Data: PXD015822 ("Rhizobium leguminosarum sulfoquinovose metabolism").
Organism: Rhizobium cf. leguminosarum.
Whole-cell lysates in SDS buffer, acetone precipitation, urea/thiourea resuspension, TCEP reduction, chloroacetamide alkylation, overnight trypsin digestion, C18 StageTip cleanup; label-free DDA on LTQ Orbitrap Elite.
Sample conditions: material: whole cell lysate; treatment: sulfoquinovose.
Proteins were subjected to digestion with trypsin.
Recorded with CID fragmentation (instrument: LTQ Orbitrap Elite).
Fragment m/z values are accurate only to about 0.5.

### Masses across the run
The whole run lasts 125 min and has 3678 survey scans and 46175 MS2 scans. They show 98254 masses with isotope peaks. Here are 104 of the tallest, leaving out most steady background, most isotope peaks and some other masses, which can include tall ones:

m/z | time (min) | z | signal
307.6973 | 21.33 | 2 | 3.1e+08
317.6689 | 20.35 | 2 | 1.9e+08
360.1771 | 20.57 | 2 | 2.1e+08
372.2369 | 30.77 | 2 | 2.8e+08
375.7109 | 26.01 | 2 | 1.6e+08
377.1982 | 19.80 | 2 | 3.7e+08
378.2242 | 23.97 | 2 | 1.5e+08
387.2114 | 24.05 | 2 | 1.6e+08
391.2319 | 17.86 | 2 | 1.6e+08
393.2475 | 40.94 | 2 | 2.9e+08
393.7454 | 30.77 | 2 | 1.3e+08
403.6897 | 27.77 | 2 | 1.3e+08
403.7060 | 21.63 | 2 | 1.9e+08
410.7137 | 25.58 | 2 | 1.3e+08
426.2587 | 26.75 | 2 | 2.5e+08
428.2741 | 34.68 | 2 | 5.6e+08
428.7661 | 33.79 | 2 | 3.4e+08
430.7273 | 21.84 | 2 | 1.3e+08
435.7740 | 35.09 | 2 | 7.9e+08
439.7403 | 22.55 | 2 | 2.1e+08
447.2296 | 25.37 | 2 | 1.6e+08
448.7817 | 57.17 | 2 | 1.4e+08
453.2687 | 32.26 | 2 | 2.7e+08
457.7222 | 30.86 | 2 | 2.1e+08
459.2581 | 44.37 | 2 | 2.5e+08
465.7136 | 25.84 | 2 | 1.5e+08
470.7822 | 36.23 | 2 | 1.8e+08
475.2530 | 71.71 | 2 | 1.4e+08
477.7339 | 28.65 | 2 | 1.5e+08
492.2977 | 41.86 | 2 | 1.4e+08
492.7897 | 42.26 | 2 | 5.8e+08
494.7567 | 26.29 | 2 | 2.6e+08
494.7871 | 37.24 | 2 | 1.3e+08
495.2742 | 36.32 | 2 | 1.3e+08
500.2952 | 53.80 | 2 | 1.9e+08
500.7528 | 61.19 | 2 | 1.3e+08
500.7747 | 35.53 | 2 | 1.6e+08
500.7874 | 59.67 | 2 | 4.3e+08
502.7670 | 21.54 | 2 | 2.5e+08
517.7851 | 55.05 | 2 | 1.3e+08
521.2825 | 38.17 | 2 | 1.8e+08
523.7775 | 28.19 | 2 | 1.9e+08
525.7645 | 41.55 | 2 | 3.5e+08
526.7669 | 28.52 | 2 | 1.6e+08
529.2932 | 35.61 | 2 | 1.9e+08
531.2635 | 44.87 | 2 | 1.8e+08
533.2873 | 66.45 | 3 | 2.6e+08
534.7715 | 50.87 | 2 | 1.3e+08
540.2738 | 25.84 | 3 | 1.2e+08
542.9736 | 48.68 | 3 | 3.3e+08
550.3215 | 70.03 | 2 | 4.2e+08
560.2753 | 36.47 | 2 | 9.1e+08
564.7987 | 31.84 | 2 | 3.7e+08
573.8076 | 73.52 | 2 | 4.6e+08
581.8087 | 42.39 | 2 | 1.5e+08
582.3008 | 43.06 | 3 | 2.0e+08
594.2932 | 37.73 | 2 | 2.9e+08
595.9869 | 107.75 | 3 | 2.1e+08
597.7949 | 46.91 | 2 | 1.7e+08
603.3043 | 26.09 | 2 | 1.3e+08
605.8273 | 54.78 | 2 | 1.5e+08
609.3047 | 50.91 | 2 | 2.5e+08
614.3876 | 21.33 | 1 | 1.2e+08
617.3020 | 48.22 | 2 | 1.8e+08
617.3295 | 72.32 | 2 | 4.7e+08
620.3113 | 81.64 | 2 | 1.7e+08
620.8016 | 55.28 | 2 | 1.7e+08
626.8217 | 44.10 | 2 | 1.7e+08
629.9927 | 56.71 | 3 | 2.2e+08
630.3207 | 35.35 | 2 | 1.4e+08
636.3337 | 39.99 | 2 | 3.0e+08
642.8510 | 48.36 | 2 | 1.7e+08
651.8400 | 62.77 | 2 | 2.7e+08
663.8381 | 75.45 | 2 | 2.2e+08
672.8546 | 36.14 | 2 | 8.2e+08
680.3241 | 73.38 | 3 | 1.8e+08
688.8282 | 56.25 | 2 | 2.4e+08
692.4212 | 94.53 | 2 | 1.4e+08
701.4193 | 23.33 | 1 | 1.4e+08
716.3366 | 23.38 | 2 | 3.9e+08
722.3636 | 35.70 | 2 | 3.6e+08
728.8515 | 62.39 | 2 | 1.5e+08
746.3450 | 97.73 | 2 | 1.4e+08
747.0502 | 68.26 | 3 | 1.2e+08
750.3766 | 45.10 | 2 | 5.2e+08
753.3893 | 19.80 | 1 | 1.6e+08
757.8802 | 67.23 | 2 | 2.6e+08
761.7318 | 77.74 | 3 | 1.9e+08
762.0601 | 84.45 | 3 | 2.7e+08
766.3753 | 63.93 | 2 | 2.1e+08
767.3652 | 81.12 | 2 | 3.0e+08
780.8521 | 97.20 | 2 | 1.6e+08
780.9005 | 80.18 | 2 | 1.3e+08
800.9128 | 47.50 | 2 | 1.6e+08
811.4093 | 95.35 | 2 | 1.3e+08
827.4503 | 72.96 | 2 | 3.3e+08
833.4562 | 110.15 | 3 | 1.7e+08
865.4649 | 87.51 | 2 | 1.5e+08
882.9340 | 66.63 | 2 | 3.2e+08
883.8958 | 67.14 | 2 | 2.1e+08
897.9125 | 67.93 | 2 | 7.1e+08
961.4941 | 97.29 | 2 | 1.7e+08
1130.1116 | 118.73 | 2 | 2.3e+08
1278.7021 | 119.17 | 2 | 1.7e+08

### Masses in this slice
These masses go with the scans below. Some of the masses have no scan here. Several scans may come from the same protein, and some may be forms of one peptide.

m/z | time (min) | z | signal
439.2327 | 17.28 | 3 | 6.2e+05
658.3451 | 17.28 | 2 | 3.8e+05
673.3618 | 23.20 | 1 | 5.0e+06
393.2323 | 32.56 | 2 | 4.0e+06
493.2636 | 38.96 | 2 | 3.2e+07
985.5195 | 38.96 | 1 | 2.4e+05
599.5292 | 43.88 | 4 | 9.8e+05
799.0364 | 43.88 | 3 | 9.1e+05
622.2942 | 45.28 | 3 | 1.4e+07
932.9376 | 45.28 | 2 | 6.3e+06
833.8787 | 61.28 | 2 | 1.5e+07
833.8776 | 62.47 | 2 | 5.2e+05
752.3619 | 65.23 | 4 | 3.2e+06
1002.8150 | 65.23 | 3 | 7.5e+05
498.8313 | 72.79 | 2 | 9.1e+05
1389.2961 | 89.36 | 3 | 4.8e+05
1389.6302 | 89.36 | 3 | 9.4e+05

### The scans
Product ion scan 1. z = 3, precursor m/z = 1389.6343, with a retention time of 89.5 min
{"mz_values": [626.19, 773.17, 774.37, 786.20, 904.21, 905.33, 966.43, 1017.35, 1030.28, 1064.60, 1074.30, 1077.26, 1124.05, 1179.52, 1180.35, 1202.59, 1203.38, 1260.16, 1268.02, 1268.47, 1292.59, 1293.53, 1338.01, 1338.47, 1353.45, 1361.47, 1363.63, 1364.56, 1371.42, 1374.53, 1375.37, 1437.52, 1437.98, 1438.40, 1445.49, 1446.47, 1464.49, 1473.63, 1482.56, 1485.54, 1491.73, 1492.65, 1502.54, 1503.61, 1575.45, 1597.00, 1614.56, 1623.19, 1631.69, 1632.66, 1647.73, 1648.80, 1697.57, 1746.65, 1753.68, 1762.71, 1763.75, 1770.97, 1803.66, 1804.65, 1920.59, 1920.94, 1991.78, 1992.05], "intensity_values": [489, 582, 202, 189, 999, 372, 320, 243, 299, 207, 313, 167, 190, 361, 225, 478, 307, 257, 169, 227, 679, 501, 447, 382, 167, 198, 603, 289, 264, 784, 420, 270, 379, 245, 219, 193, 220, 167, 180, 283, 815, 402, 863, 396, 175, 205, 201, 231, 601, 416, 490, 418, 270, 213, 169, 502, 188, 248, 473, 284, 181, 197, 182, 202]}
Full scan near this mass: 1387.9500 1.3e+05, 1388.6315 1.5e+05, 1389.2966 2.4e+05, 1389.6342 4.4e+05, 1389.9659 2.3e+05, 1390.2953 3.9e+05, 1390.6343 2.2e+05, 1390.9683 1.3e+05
Peaks accounted for: 626.19 = y(5), 773.17 = y(6) +F, 904.21 = y(7) +M, 1017.35 = y(8) +I, 1074.30 = y(9) +G, 1374.53 = y(12) +GDQ, 1445.49 = y(13) +A, 1502.54 = y(14) +G, 1746.65 = y(16) +DE, 1803.66 = y(17) +G, 966.43 = y(18) 2+ +Q, 1030.28 = y(19) 2+ +Q, 1260.16 = y(24) 2+, 1338.01 = y(26) 2+ +GV, 1437.98 = y(28) 2+ +AQ, 1064.60 = b(10), 1179.52 = b(11) +D, 1292.59 = b(12) +I, 1363.63 = b(13) +A, 1491.73 = b(14) +Q, 1647.73 = b(16) +GV, 1762.71 = b(17) +D, 1920.94 = b(19) +SA, 1992.05 = b(20) +A, 1268.47 = b(25) 2+, 1361.47 = b(27) 2+ +EG, 1482.56 = b(30) 2+ +AGD, 1575.45 = b(32) 2+ +QG, 1697.57 = b(34) 2+ +IM, 1770.97 = b(35) 2+ +F, 1614.56 = y(15)-NH3, 1202.59 = y(23) 2+ or y(10), 1473.63 = b(30)-H2O 2+ or b(14)-H2O, 1623.19 = b(33)-NH3 2+ or b(33)-H2O 2+, 1631.69 = y(15) or b(33) 2+, 905.33 = y(7) M+1, 1180.35 = b(11) M+1, 1293.53 = b(12) M+1, 1364.56 = b(13) M+1, 1375.37 = y(12) M+1, 1446.47 = y(13) M+1, 1492.65 = b(14) M+1, 1503.61 = y(14) M+1, 1648.80 = b(16) M+1, 1763.75 = b(17) M+1, 1804.65 = y(17) M+1
Top hit: IDVLLHSQSADIAQGVDSAADQQGDEGAGDQGIMFGYAC[+57.0215]R picked at isotope +1 [very strong]
Source protein: Methionine adenosyltransferase (HLI17_08580, A0A7Y2W4M1, Rhizobium laguerreae)

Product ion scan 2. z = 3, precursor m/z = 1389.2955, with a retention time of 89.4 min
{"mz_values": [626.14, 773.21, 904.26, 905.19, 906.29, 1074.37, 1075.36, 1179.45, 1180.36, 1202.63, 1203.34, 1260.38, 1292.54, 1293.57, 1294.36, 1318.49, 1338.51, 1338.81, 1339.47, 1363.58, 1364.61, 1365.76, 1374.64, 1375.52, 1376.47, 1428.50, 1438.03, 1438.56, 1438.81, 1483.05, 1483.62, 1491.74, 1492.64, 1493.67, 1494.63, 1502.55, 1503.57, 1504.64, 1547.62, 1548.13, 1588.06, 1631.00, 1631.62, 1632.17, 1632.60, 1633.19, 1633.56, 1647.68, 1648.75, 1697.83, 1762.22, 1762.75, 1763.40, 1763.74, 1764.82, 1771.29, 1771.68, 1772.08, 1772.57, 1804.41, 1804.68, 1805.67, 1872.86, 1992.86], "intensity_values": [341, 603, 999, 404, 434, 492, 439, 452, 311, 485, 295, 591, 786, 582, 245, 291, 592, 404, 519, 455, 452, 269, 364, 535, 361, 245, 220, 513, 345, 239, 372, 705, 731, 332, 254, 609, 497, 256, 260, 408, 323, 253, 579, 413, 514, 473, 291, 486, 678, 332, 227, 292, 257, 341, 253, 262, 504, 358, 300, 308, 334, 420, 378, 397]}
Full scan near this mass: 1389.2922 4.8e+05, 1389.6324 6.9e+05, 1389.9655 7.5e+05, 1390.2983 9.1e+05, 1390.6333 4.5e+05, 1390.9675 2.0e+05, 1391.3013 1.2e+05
Peaks accounted for: 626.14 = y(5), 773.21 = y(6) +F, 904.26 = y(7) +M, 1074.37 = y(9) +GI, 1374.64 = y(12) +GDQ, 1502.55 = y(14) +GA, 1631.62 = y(15) +E, 1202.63 = y(23) 2+, 1260.38 = y(24) 2+ +D, 1338.51 = y(26) 2+ +GV, 1438.03 = y(28) 2+ +AQ, 1631.00 = y(32) 2+, 906.29 = b(8), 1179.45 = b(11) +SAD, 1292.54 = b(12) +I, 1363.58 = b(13) +A, 1491.74 = b(14) +Q, 1647.68 = b(16) +GV, 1762.75 = b(17) +D, 1483.05 = b(30) 2+, 1632.17 = b(33) 2+ +QGI, 1771.29 = b(35) 2+ +MF, 1428.50 = y(13)-NH3 or y(28)-H2O 2+, 1762.22 = b(35)-NH3 2+ or b(35)-H2O 2+, 905.19 = y(7) M+1, 1180.36 = b(11) M+1, 1293.57 = b(12) M+1, 1364.61 = b(13) M+1, 1492.64 = b(14) M+1, 1503.57 = y(14) M+1
Top hit: IDVLLHSQSADIAQGVDSAADQQGDEGAGDQGIMFGYAC[+57.0215]R [strong]
Source protein: Methionine adenosyltransferase (HLI17_08580, A0A7Y2W4M1, Rhizobium laguerreae)

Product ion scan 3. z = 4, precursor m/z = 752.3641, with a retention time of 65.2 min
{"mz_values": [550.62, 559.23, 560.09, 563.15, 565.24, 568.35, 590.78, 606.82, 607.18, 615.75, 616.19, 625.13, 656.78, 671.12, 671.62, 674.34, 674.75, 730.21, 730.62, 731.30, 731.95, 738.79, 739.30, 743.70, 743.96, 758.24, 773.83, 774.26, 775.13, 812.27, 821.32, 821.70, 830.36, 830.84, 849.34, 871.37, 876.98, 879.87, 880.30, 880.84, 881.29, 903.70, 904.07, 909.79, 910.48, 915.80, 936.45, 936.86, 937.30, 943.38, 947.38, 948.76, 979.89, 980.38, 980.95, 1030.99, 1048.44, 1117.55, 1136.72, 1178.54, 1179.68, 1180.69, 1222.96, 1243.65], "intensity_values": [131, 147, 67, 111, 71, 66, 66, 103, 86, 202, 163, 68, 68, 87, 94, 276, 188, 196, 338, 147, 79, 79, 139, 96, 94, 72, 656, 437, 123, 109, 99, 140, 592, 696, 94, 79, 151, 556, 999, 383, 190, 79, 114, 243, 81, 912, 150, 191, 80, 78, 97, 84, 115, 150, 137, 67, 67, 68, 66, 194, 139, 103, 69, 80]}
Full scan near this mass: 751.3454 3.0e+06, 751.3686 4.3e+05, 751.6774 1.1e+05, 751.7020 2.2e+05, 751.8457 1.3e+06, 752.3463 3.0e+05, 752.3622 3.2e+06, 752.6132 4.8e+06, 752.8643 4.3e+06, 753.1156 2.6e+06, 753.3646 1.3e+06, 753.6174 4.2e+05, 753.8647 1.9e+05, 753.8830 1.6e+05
Peaks accounted for: 980.38 = y(8), 773.83 = y(13) 2+, 830.84 = y(14) 2+ +L, 880.30 = y(15) 2+ +V, 936.86 = y(16) 2+ +I, 979.89 = y(17) 2+ +S, 915.80 = y(25) 3+, 563.15 = b(5), 947.38 = b(9), 1048.44 = b(10) +T, 568.35 = b(11) 2+ +S, 674.34 = b(13) 2+ +IV, 1117.55 = b(11)-H2O, 730.62 = y(12) 2+ or b(14) 2+
Top hit: YVDGKPSEATSIVLSTQHLDESWDSNK [very strong]
Source protein: Methionine adenosyltransferase (HLI17_08580, A0A7Y2W4M1, Rhizobium laguerreae)

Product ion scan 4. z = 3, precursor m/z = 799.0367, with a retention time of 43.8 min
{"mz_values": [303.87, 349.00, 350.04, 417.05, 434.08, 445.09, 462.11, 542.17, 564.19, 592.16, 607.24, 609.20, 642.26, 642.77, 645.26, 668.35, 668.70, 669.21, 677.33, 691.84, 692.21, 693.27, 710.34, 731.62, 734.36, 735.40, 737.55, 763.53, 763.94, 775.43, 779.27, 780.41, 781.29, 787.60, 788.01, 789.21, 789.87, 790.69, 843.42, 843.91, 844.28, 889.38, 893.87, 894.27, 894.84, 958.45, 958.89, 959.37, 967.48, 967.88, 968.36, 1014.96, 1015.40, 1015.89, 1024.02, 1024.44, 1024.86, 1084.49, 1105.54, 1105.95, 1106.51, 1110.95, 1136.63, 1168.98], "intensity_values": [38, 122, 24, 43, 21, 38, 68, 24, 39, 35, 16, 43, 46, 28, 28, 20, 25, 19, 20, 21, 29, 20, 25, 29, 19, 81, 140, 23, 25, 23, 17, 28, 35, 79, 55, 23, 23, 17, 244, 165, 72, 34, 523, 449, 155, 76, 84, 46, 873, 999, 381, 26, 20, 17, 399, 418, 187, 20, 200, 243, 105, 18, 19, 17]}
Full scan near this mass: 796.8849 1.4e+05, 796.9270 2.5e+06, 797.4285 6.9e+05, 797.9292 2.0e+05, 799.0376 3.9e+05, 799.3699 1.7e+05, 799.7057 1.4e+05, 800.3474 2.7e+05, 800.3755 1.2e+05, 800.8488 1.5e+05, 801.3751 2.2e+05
Peaks accounted for: 677.33 = y(5), 889.38 = y(7) +PD, 642.26 = y(11) 2+, 691.84 = y(12) 2+ +V, 735.40 = y(13) 2+ +S, 843.42 = y(15) 2+ +SE, 893.87 = y(16) 2+ +T, 967.88 = y(17) 2+ +F, 1024.44 = y(18) 2+ +L, 1105.95 = y(19) 2+ +Y, 737.55 = y(19) 3+, 349.00 = b(3) +ANY, 462.11 = b(4) +L, 609.20 = b(5) +F, 710.34 = b(6) +T, 780.41 = b(7)-NH3, 958.89 = y(17)-NH3 2+ or y(17)-H2O 2+, 350.04 = b(3) M+1
Top hit: ANYLFTSESVAEGHPDKVC[+57.0215]DR [very strong]
Source protein: Methionine adenosyltransferase (HLI17_08580, A0A7Y2W4M1, Rhizobium laguerreae)

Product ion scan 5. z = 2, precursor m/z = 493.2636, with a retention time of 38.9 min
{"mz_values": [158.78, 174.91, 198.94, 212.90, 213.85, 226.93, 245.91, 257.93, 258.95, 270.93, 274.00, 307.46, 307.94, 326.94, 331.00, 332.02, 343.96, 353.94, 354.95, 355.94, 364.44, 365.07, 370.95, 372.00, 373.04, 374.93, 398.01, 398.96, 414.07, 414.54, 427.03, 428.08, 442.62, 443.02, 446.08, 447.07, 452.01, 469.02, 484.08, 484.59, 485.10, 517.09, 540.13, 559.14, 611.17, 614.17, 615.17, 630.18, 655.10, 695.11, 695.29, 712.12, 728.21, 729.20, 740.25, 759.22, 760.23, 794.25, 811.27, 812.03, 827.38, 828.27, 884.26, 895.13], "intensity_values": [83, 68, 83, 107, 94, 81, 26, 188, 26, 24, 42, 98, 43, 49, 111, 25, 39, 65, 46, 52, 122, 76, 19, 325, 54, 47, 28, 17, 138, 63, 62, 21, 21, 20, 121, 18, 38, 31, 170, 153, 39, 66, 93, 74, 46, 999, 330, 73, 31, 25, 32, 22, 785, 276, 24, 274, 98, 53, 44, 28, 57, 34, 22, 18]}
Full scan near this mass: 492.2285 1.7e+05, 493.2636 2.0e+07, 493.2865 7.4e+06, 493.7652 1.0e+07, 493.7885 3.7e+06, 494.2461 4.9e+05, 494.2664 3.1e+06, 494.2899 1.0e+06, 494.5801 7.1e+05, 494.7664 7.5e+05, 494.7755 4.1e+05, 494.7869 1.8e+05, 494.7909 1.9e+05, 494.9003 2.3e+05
Peaks accounted for: 174.91 = y(1) +R, 274.00 = y(2) +V, 331.00 = y(3) +G, 517.09 = y(4) +W, 614.17 = y(5) +P, 307.46 = y(5) 2+, 728.21 = y(6) +N, 364.44 = y(6) 2+, 827.38 = y(7) +V, 414.07 = y(7) 2+, 884.26 = y(8) +G, 442.62 = y(8) 2+, 257.93 = b(3) +TGV, 372.00 = b(4) +N, 469.02 = b(5) +P, 655.10 = b(6) +W, 712.12 = b(7) +G, 811.27 = b(8) +V, 353.94 = b(4)-H2O, 452.01 = b(5)-NH3, 695.11 = b(7)-NH3, 794.25 = b(8)-NH3, 484.08 = p-H2O 2+, 373.04 = b(4) M+1, 615.17 = y(5) M+1, 729.20 = y(6) M+1, 828.27 = y(7) M+1
Top hit: TGVNPWGVR [very strong]
Source protein: Methionine adenosyltransferase (HLI17_08580, A0A7Y2W4M1, Rhizobium laguerreae)

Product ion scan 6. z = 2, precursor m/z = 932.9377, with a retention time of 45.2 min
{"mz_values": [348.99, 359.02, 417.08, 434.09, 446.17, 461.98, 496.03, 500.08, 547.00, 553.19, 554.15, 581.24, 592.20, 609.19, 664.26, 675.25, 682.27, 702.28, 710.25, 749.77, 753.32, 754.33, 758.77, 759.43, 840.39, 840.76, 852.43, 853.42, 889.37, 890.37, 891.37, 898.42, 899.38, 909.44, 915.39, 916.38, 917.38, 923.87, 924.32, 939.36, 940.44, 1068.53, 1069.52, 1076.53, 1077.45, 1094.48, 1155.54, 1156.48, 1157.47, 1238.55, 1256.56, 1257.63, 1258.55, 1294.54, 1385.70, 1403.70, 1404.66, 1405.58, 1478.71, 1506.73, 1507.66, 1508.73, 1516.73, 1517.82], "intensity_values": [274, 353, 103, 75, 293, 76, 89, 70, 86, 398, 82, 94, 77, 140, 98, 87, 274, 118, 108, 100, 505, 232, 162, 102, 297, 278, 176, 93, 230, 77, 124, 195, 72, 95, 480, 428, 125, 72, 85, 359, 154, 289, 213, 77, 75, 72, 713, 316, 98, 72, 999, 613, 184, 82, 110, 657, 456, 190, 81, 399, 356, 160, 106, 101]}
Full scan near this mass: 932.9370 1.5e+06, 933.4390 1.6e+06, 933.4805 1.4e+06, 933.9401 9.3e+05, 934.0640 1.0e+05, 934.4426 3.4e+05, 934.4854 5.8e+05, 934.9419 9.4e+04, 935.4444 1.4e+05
Against scan 4, this peptide measures about 530.23 Da lighter. Recurring here: that scan's b(3), b(5) and b(6). Moved by the same mass, divided by the ion's charge: scan 4's y(7) to 359.02 (y(3) here), y(17) 2+ to 702.28 (y(13) 2+ here), y(19) 2+ to 840.39 (y(15) 2+ here).
Peaks accounted for: 359.02 = y(3) +PDK, 496.03 = y(4) +H, 553.19 = y(5) +G, 682.27 = y(6) +E, 753.32 = y(7) +A, 852.43 = y(8) +V, 939.36 = y(9) +S, 1068.53 = y(10) +E, 1155.54 = y(11) +S, 1256.56 = y(12) +T, 1403.70 = y(13) +F, 702.28 = y(13) 2+, 1516.73 = y(14) +L, 758.77 = y(14) 2+, 840.39 = y(15) 2+ +Y, 348.99 = b(3) +ANY, 609.19 = b(5) +LF, 710.25 = b(6) +T, 1506.73 = b(14), 664.26 = y(6)-H2O, 1238.55 = y(12)-H2O, 1385.70 = y(13)-H2O, 592.20 = b(5)-NH3, 909.44 = b(8)-NH3, 1094.48 = b(10)-H2O, 1294.54 = b(12)-H2O, 434.09 = a(4), 581.24 = a(5), 898.42 = a(8), 1478.71 = a(14), 923.87 = p-H2O 2+, 554.15 = y(5) M+1, 754.33 = y(7) M+1, 853.42 = y(8) M+1, 940.44 = y(9) M+1, 1069.52 = y(10) M+1, 1156.48 = y(11) M+1, 1257.63 = y(12) M+1, 1404.66 = y(13) M+1, 1507.66 = b(14) M+1, 1517.82 = y(14) M+1
Top hit: ANYLFTSESVAEGHPDK [very strong]
Source protein: Methionine adenosyltransferase (HLI17_08580, A0A7Y2W4M1, Rhizobium laguerreae)

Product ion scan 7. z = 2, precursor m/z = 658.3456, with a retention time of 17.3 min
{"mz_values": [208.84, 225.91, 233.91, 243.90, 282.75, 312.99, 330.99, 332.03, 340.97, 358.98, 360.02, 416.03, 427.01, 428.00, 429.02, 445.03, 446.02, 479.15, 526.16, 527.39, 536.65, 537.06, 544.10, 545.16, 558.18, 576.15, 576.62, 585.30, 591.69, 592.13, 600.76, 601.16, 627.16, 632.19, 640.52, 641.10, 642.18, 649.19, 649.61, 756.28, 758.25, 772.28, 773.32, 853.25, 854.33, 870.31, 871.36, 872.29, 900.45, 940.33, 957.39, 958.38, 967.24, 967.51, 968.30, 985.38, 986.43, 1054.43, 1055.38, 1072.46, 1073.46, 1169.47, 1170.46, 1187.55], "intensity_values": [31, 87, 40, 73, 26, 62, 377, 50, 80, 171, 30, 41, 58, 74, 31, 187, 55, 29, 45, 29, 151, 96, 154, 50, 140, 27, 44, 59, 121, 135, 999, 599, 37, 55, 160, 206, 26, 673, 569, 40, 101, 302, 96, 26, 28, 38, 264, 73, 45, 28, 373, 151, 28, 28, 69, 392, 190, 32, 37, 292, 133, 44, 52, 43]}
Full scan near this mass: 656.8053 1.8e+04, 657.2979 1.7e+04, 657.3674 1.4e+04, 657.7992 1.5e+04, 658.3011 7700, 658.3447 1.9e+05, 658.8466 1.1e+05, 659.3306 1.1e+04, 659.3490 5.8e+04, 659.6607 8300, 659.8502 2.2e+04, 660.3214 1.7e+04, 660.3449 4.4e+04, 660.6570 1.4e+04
Peaks accounted for: 233.91 = y(2) +SK, 445.03 = y(4) +NP, 558.18 = y(5) +I, 772.28 = y(7) +DV, 900.45 = y(8) +K, 957.39 = y(9) +G, 479.15 = y(9) 2+, 1072.46 = y(10) +D, 536.65 = y(10) 2+, 600.76 = y(11) 2+ +K, 243.90 = b(2) +DK, 358.98 = b(3) +D, 416.03 = b(4) +G, 544.10 = b(5) +K, 758.25 = b(7) +DV, 871.36 = b(8) +I, 985.38 = b(9) +N, 1169.47 = b(11) +PS, 312.99 = y(3)-H2O, 428.00 = y(4)-NH3, 940.33 = y(9)-NH3, 1055.38 = y(10)-NH3, 591.69 = y(11)-H2O 2+, 225.91 = b(2)-H2O, 340.97 = b(3)-H2O, 526.16 = b(5)-H2O, 641.10 = b(6)-H2O, 853.25 = b(8)-H2O, 854.33 = b(8)-NH3, 968.30 = b(9)-NH3, 330.99 = a(3) or y(3), 649.19 = p-H2O 2+, 360.02 = b(3) M+1, 446.02 = y(4) M+1, 545.16 = b(5) M+1, 773.32 = y(7) M+1, 872.29 = b(8) M+1, 958.38 = y(9) M+1, 986.43 = b(9) M+1, 1073.46 = y(10) M+1
Top hit: DKDGKDVINPSK [very strong]
Source protein: a variant or close relative of Methionine adenosyltransferase (HLI17_08580, A0A7Y2W4M1, Rhizobium laguerreae)

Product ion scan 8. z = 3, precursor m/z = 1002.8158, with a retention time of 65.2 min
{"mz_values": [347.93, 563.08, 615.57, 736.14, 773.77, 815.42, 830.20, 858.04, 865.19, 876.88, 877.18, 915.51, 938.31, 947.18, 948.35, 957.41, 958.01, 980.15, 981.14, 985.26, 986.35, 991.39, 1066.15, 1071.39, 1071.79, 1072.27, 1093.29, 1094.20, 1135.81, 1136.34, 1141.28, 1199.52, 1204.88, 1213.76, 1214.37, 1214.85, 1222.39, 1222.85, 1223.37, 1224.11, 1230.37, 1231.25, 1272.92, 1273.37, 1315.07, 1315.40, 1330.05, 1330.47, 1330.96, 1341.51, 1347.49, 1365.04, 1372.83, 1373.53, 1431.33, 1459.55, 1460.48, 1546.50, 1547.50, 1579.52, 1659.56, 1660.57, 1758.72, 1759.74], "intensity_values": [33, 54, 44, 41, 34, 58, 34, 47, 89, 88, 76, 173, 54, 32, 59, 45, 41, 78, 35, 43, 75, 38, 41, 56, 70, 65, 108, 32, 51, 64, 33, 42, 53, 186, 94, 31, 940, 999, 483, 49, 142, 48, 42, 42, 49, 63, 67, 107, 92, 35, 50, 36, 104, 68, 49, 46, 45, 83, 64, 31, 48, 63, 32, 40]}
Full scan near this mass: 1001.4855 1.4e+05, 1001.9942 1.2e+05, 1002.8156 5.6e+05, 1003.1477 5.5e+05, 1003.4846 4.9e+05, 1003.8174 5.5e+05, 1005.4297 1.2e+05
Same neutral mass as scan 3, in a different charge state and at about the same time. Recurring here: scan 3's b(5), b(9), y(8), y(13) 2+ and y(25) 3+.
Peaks accounted for: 347.93 = y(3) +SNK, 736.14 = y(6) +SWD, 865.19 = y(7) +E, 980.15 = y(8) +D, 1093.29 = y(9) +L, 1230.37 = y(10) +H, 1459.55 = y(12) +TQ, 1546.50 = y(13) +S, 773.77 = y(13) 2+, 1659.56 = y(14) +L, 830.20 = y(14) 2+, 1222.85 = y(22) 2+, 1315.07 = y(24) 2+ +GK, 876.88 = y(24) 3+, 1372.83 = y(25) 2+ +D, 915.51 = y(25) 3+, 563.08 = b(5), 947.18 = b(9), 1347.49 = b(13), 957.41 = b(18) 2+, 1071.39 = b(20) 2+ +LD, 1135.81 = b(21) 2+ +E, 1330.05 = b(24) 2+ +SWD, 1373.53 = b(25) 2+ +S, 1214.37 = y(22)-NH3 2+, 1759.74 = b(17)-NH3, 981.14 = y(8) M+1, 1094.20 = y(9) M+1, 1231.25 = y(10) M+1
Top hit: YVDGKPSEATSIVLSTQHLDESWDSNK [very strong]
Source protein: Methionine adenosyltransferase (HLI17_08580, A0A7Y2W4M1, Rhizobium laguerreae)

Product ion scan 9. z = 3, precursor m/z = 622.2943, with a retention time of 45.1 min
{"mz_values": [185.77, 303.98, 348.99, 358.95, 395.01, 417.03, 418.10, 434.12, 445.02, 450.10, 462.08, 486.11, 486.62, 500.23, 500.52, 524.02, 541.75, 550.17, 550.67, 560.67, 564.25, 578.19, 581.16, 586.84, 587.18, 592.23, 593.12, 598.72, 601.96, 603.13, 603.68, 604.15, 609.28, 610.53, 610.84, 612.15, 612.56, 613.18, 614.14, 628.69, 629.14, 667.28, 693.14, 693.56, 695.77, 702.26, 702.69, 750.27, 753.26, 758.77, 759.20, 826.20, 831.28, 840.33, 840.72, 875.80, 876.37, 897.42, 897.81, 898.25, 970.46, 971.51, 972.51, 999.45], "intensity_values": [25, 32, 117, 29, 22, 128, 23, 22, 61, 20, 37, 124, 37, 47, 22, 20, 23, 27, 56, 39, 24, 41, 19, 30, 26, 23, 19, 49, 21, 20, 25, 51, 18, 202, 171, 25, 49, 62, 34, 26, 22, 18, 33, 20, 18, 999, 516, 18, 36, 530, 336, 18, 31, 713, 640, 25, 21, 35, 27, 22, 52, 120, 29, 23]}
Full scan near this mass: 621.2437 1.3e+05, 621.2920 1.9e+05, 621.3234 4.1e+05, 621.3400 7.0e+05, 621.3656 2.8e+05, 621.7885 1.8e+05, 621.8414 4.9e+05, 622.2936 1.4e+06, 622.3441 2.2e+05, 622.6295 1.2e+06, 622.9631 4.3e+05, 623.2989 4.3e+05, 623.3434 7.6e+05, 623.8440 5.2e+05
The same neutral mass as scan 6, in a different charge state and at about the same time. Recurring here: that scan's b(3), b(5), y(3), y(7), y(13) 2+, y(14) 2+ and y(15) 2+.
Peaks accounted for: 358.95 = y(3) +PDK, 753.26 = y(7), 578.19 = y(11) 2+, 628.69 = y(12) 2+ +T, 702.26 = y(13) 2+ +F, 758.77 = y(14) 2+ +L, 840.33 = y(15) 2+ +Y, 897.42 = y(16) 2+ +N, 348.99 = b(3) +ANY, 462.08 = b(4) +L, 609.28 = b(5) +F
Top hit: ANYLFTSESVAEGHPDK [very strong]
Source protein: Methionine adenosyltransferase (HLI17_08580, A0A7Y2W4M1, Rhizobium laguerreae)

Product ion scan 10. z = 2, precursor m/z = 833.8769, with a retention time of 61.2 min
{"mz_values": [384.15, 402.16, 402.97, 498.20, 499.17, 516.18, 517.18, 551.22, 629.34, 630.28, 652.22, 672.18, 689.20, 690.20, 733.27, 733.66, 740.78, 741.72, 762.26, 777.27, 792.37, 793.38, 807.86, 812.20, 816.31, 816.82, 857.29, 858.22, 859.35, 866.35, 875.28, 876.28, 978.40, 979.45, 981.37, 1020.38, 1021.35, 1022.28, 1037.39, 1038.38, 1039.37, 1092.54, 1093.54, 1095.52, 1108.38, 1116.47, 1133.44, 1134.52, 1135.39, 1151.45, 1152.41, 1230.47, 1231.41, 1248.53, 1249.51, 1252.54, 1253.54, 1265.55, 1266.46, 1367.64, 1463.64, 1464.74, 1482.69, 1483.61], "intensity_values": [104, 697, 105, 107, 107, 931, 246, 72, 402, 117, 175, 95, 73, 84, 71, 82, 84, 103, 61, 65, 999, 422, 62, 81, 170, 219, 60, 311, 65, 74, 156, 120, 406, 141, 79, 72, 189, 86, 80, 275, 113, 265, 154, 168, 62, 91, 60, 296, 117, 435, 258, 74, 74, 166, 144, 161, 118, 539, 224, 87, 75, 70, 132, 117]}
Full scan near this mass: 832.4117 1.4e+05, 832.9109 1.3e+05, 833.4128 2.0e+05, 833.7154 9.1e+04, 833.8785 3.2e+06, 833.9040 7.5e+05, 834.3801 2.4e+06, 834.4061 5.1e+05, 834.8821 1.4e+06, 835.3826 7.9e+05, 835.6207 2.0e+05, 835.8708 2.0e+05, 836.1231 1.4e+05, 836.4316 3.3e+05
Peaks accounted for: 402.16 = y(4), 516.18 = y(5) +N, 629.34 = y(6) +I, 792.37 = y(7) +Y, 978.40 = y(8) +W, 1092.54 = y(9) +N, 1252.54 = y(10) +C[+57.0215], 1367.64 = y(11) +D, 1482.69 = y(12) +D, 741.72 = y(12) 2+, 777.27 = y(13) 2+ +A, 689.20 = b(6), 875.28 = b(7) +W, 1038.38 = b(8) +Y, 1151.45 = b(9) +I, 1265.55 = b(10) +N, 1463.64 = b(12) +PT, 384.15 = y(4)-H2O, 498.20 = y(5)-H2O, 672.18 = b(6)-NH3, 857.29 = b(7)-H2O, 1020.38 = b(8)-H2O, 1021.35 = b(8)-NH3, 1133.44 = b(9)-H2O, 1134.52 = b(9)-NH3, 1248.53 = b(10)-NH3, 402.97 = y(4) M+1, 517.18 = y(5) M+1, 630.28 = y(6) M+1, 793.38 = y(7) M+1, 979.45 = y(8) M+1, 1022.28 = b(8)-NH3 M+1, 1039.37 = b(8) M+1, 1093.54 = y(9) M+1, 1135.39 = b(9)-NH3 M+1, 1152.41 = b(9) M+1, 1249.51 = b(10)-NH3 M+1, 1253.54 = y(10) M+1, 1266.46 = b(10) M+1, 1464.74 = b(12) M+1, 1483.61 = y(12) M+1
Top hit: IADDC[+57.0215]NWYINPTGK [very strong]
Source protein: Methionine adenosyltransferase (HLI17_08580, A0A7Y2W4M1, Rhizobium laguerreae)

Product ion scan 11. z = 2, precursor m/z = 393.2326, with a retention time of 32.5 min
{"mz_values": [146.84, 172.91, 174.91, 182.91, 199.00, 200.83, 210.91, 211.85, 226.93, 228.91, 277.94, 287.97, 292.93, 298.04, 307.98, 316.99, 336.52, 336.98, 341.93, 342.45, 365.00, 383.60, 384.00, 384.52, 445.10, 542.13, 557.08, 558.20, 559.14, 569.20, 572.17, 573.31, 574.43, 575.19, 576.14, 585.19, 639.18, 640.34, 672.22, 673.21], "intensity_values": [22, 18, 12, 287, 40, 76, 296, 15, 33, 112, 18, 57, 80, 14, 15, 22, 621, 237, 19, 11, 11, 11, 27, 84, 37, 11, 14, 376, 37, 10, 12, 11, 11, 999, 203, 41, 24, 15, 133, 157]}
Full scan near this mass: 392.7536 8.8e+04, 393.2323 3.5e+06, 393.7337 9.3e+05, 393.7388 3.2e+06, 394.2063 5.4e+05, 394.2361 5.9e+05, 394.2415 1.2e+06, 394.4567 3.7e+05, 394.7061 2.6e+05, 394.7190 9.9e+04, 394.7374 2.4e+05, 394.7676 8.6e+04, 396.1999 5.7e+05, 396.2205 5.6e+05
Peaks accounted for: 146.84 = y(1) +K, 575.19 = y(5), 287.97 = y(5) 2+, 672.22 = y(6) +P, 336.52 = y(6) 2+, 210.91 = b(2) +LP, 639.18 = b(6), 558.20 = y(5)-NH3, 182.91 = a(2), 384.00 = p-H2O 2+, 559.14 = y(5)-NH3 M+1, 576.14 = y(5) M+1
Top hit: LPPSLMK [strong]
Source protein: Methionine adenosyltransferase (HLI17_08580, A0A7Y2W4M1, Rhizobium laguerreae)

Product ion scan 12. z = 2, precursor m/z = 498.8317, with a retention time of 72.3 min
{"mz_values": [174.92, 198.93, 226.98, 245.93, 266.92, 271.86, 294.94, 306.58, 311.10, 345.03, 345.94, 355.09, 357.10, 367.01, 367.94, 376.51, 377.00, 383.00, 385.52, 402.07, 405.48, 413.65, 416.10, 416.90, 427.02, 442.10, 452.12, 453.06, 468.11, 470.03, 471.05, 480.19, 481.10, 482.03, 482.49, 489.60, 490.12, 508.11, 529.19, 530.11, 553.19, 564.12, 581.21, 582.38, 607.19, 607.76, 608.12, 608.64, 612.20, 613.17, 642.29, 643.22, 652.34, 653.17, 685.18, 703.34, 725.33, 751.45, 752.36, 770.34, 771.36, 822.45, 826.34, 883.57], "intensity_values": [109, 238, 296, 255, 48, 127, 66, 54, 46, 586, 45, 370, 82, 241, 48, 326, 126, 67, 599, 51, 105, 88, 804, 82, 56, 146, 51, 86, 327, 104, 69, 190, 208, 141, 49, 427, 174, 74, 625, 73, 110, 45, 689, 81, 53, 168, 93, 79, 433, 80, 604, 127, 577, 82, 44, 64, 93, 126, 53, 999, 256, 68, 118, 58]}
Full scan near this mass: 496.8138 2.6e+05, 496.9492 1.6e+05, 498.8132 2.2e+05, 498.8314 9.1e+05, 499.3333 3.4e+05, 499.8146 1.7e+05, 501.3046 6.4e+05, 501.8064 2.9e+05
Peaks accounted for: 174.92 = y(1) +R, 245.93 = y(2) +A, 345.03 = y(3) +V, 416.10 = y(4) +A, 529.19 = y(5) +L, 642.29 = y(6) +L, 770.34 = y(7) +Q, 385.52 = y(7) 2+, 442.10 = y(8) 2+ +L, 226.98 = b(2) +IL, 355.09 = b(3) +Q, 468.11 = b(4) +L, 581.21 = b(5) +L, 652.34 = b(6) +A, 751.45 = b(7) +V, 822.45 = b(8) +A, 489.60 = p-H2O 2+, 416.90 = y(4) M+1, 530.11 = y(5) M+1, 582.38 = b(5) M+1, 643.22 = y(6) M+1, 653.17 = b(6) M+1, 771.36 = y(7) M+1
Top hit: ILQLLAVAR [very strong]
Source protein: Methionine adenosyltransferase (HLI17_08580, A0A7Y2W4M1, Rhizobium laguerreae)

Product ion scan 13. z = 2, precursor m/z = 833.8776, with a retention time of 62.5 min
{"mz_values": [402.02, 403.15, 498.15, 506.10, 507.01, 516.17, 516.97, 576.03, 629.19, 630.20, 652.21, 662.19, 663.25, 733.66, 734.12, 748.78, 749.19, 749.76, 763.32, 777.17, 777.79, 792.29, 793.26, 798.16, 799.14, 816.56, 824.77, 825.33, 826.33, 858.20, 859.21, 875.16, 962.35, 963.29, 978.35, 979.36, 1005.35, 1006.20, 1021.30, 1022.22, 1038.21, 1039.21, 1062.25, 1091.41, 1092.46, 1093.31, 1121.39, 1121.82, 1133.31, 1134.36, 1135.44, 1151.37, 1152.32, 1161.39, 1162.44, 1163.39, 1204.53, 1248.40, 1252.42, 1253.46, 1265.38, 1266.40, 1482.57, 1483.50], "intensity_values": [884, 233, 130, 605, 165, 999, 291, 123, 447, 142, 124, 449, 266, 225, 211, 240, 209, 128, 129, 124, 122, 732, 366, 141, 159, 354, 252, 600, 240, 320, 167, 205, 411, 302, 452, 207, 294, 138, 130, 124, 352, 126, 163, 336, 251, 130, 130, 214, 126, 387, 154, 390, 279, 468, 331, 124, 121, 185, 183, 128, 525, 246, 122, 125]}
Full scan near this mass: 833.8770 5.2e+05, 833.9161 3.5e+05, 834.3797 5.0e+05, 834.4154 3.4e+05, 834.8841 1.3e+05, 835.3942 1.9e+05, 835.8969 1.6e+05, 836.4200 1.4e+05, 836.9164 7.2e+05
The same precursor as scan 10. Shared peaks include scan 10's y(4), y(5), y(6), y(7), y(8), y(10), y(12) and y(13) 2+.
Peaks accounted for: 402.02 = y(4), 516.17 = y(5) +N, 629.19 = y(6) +I, 792.29 = y(7) +Y, 978.35 = y(8) +W, 1252.42 = y(10) +C[+57.0215]N, 1482.57 = y(12) +DD, 777.17 = y(13) 2+ +A, 875.16 = b(7), 1038.21 = b(8) +Y, 1151.37 = b(9) +I, 1265.38 = b(10) +N, 498.15 = y(5)-H2O, 858.20 = b(7)-NH3, 1021.30 = b(8)-NH3, 1133.31 = b(9)-H2O, 1134.36 = b(9)-NH3, 1248.40 = b(10)-NH3, 824.77 = p-H2O 2+, 403.15 = y(4) M+1, 516.97 = y(5) M+1, 630.20 = y(6) M+1, 793.26 = y(7) M+1, 859.21 = b(7)-NH3 M+1, 979.36 = y(8) M+1, 1039.21 = b(8) M+1, 1135.44 = b(9)-NH3 M+1, 1152.32 = b(9) M+1, 1253.46 = y(10) M+1, 1266.40 = b(10) M+1, 1483.50 = y(12) M+1
Top hit: IADDC[+57.0215]NWYINPTGK [very strong]
Source protein: Methionine adenosyltransferase (HLI17_08580, A0A7Y2W4M1, Rhizobium laguerreae)

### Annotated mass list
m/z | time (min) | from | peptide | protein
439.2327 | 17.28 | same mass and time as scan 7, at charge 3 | DKDGKDVINPSK | a variant or close relative of Methionine adenosyltransferase (A0A7Y2W4M1)
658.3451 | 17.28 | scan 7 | DKDGKDVINPSK | a variant or close relative of Methionine adenosyltransferase (A0A7Y2W4M1)
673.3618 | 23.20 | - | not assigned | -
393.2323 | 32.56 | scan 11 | LPPSLMK | Methionine adenosyltransferase (A0A7Y2W4M1)
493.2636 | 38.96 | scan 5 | TGVNPWGVR | Methionine adenosyltransferase (A0A7Y2W4M1)
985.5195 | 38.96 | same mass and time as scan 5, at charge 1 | TGVNPWGVR | Methionine adenosyltransferase (A0A7Y2W4M1)
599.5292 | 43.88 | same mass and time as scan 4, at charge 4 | ANYLFTSESVAEGHPDKVC[+57.0215]DR | Methionine adenosyltransferase (A0A7Y2W4M1)
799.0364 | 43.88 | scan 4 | ANYLFTSESVAEGHPDKVC[+57.0215]DR | Methionine adenosyltransferase (A0A7Y2W4M1)
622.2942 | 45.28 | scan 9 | ANYLFTSESVAEGHPDK | Methionine adenosyltransferase (A0A7Y2W4M1)
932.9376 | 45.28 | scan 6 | ANYLFTSESVAEGHPDK | Methionine adenosyltransferase (A0A7Y2W4M1)
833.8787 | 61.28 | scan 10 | IADDC[+57.0215]NWYINPTGK | Methionine adenosyltransferase (A0A7Y2W4M1)
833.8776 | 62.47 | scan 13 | IADDC[+57.0215]NWYINPTGK | Methionine adenosyltransferase (A0A7Y2W4M1)
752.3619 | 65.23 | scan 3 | YVDGKPSEATSIVLSTQHLDESWDSNK | Methionine adenosyltransferase (A0A7Y2W4M1)
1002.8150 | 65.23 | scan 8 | YVDGKPSEATSIVLSTQHLDESWDSNK | Methionine adenosyltransferase (A0A7Y2W4M1)
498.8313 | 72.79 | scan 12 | ILQLLAVAR | Methionine adenosyltransferase (A0A7Y2W4M1)
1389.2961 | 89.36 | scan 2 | IDVLLHSQSADIAQGVDSAADQQGDEGAGDQGIMFGYAC[+57.0215]R | Methionine adenosyltransferase (A0A7Y2W4M1)
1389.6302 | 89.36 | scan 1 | IDVLLHSQSADIAQGVDSAADQQGDEGAGDQGIMFGYAC[+57.0215]R picked at isotope +1 | Methionine adenosyltransferase (A0A7Y2W4M1)

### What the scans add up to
- Scans 1, 2, 3, 4, 5, 6, 7, 8, 9, 10, 11, 12 and 13: 9 peptides of Methionine adenosyltransferase (HLI17_08580, A0A7Y2W4M1, Rhizobium laguerreae) or of its close relatives.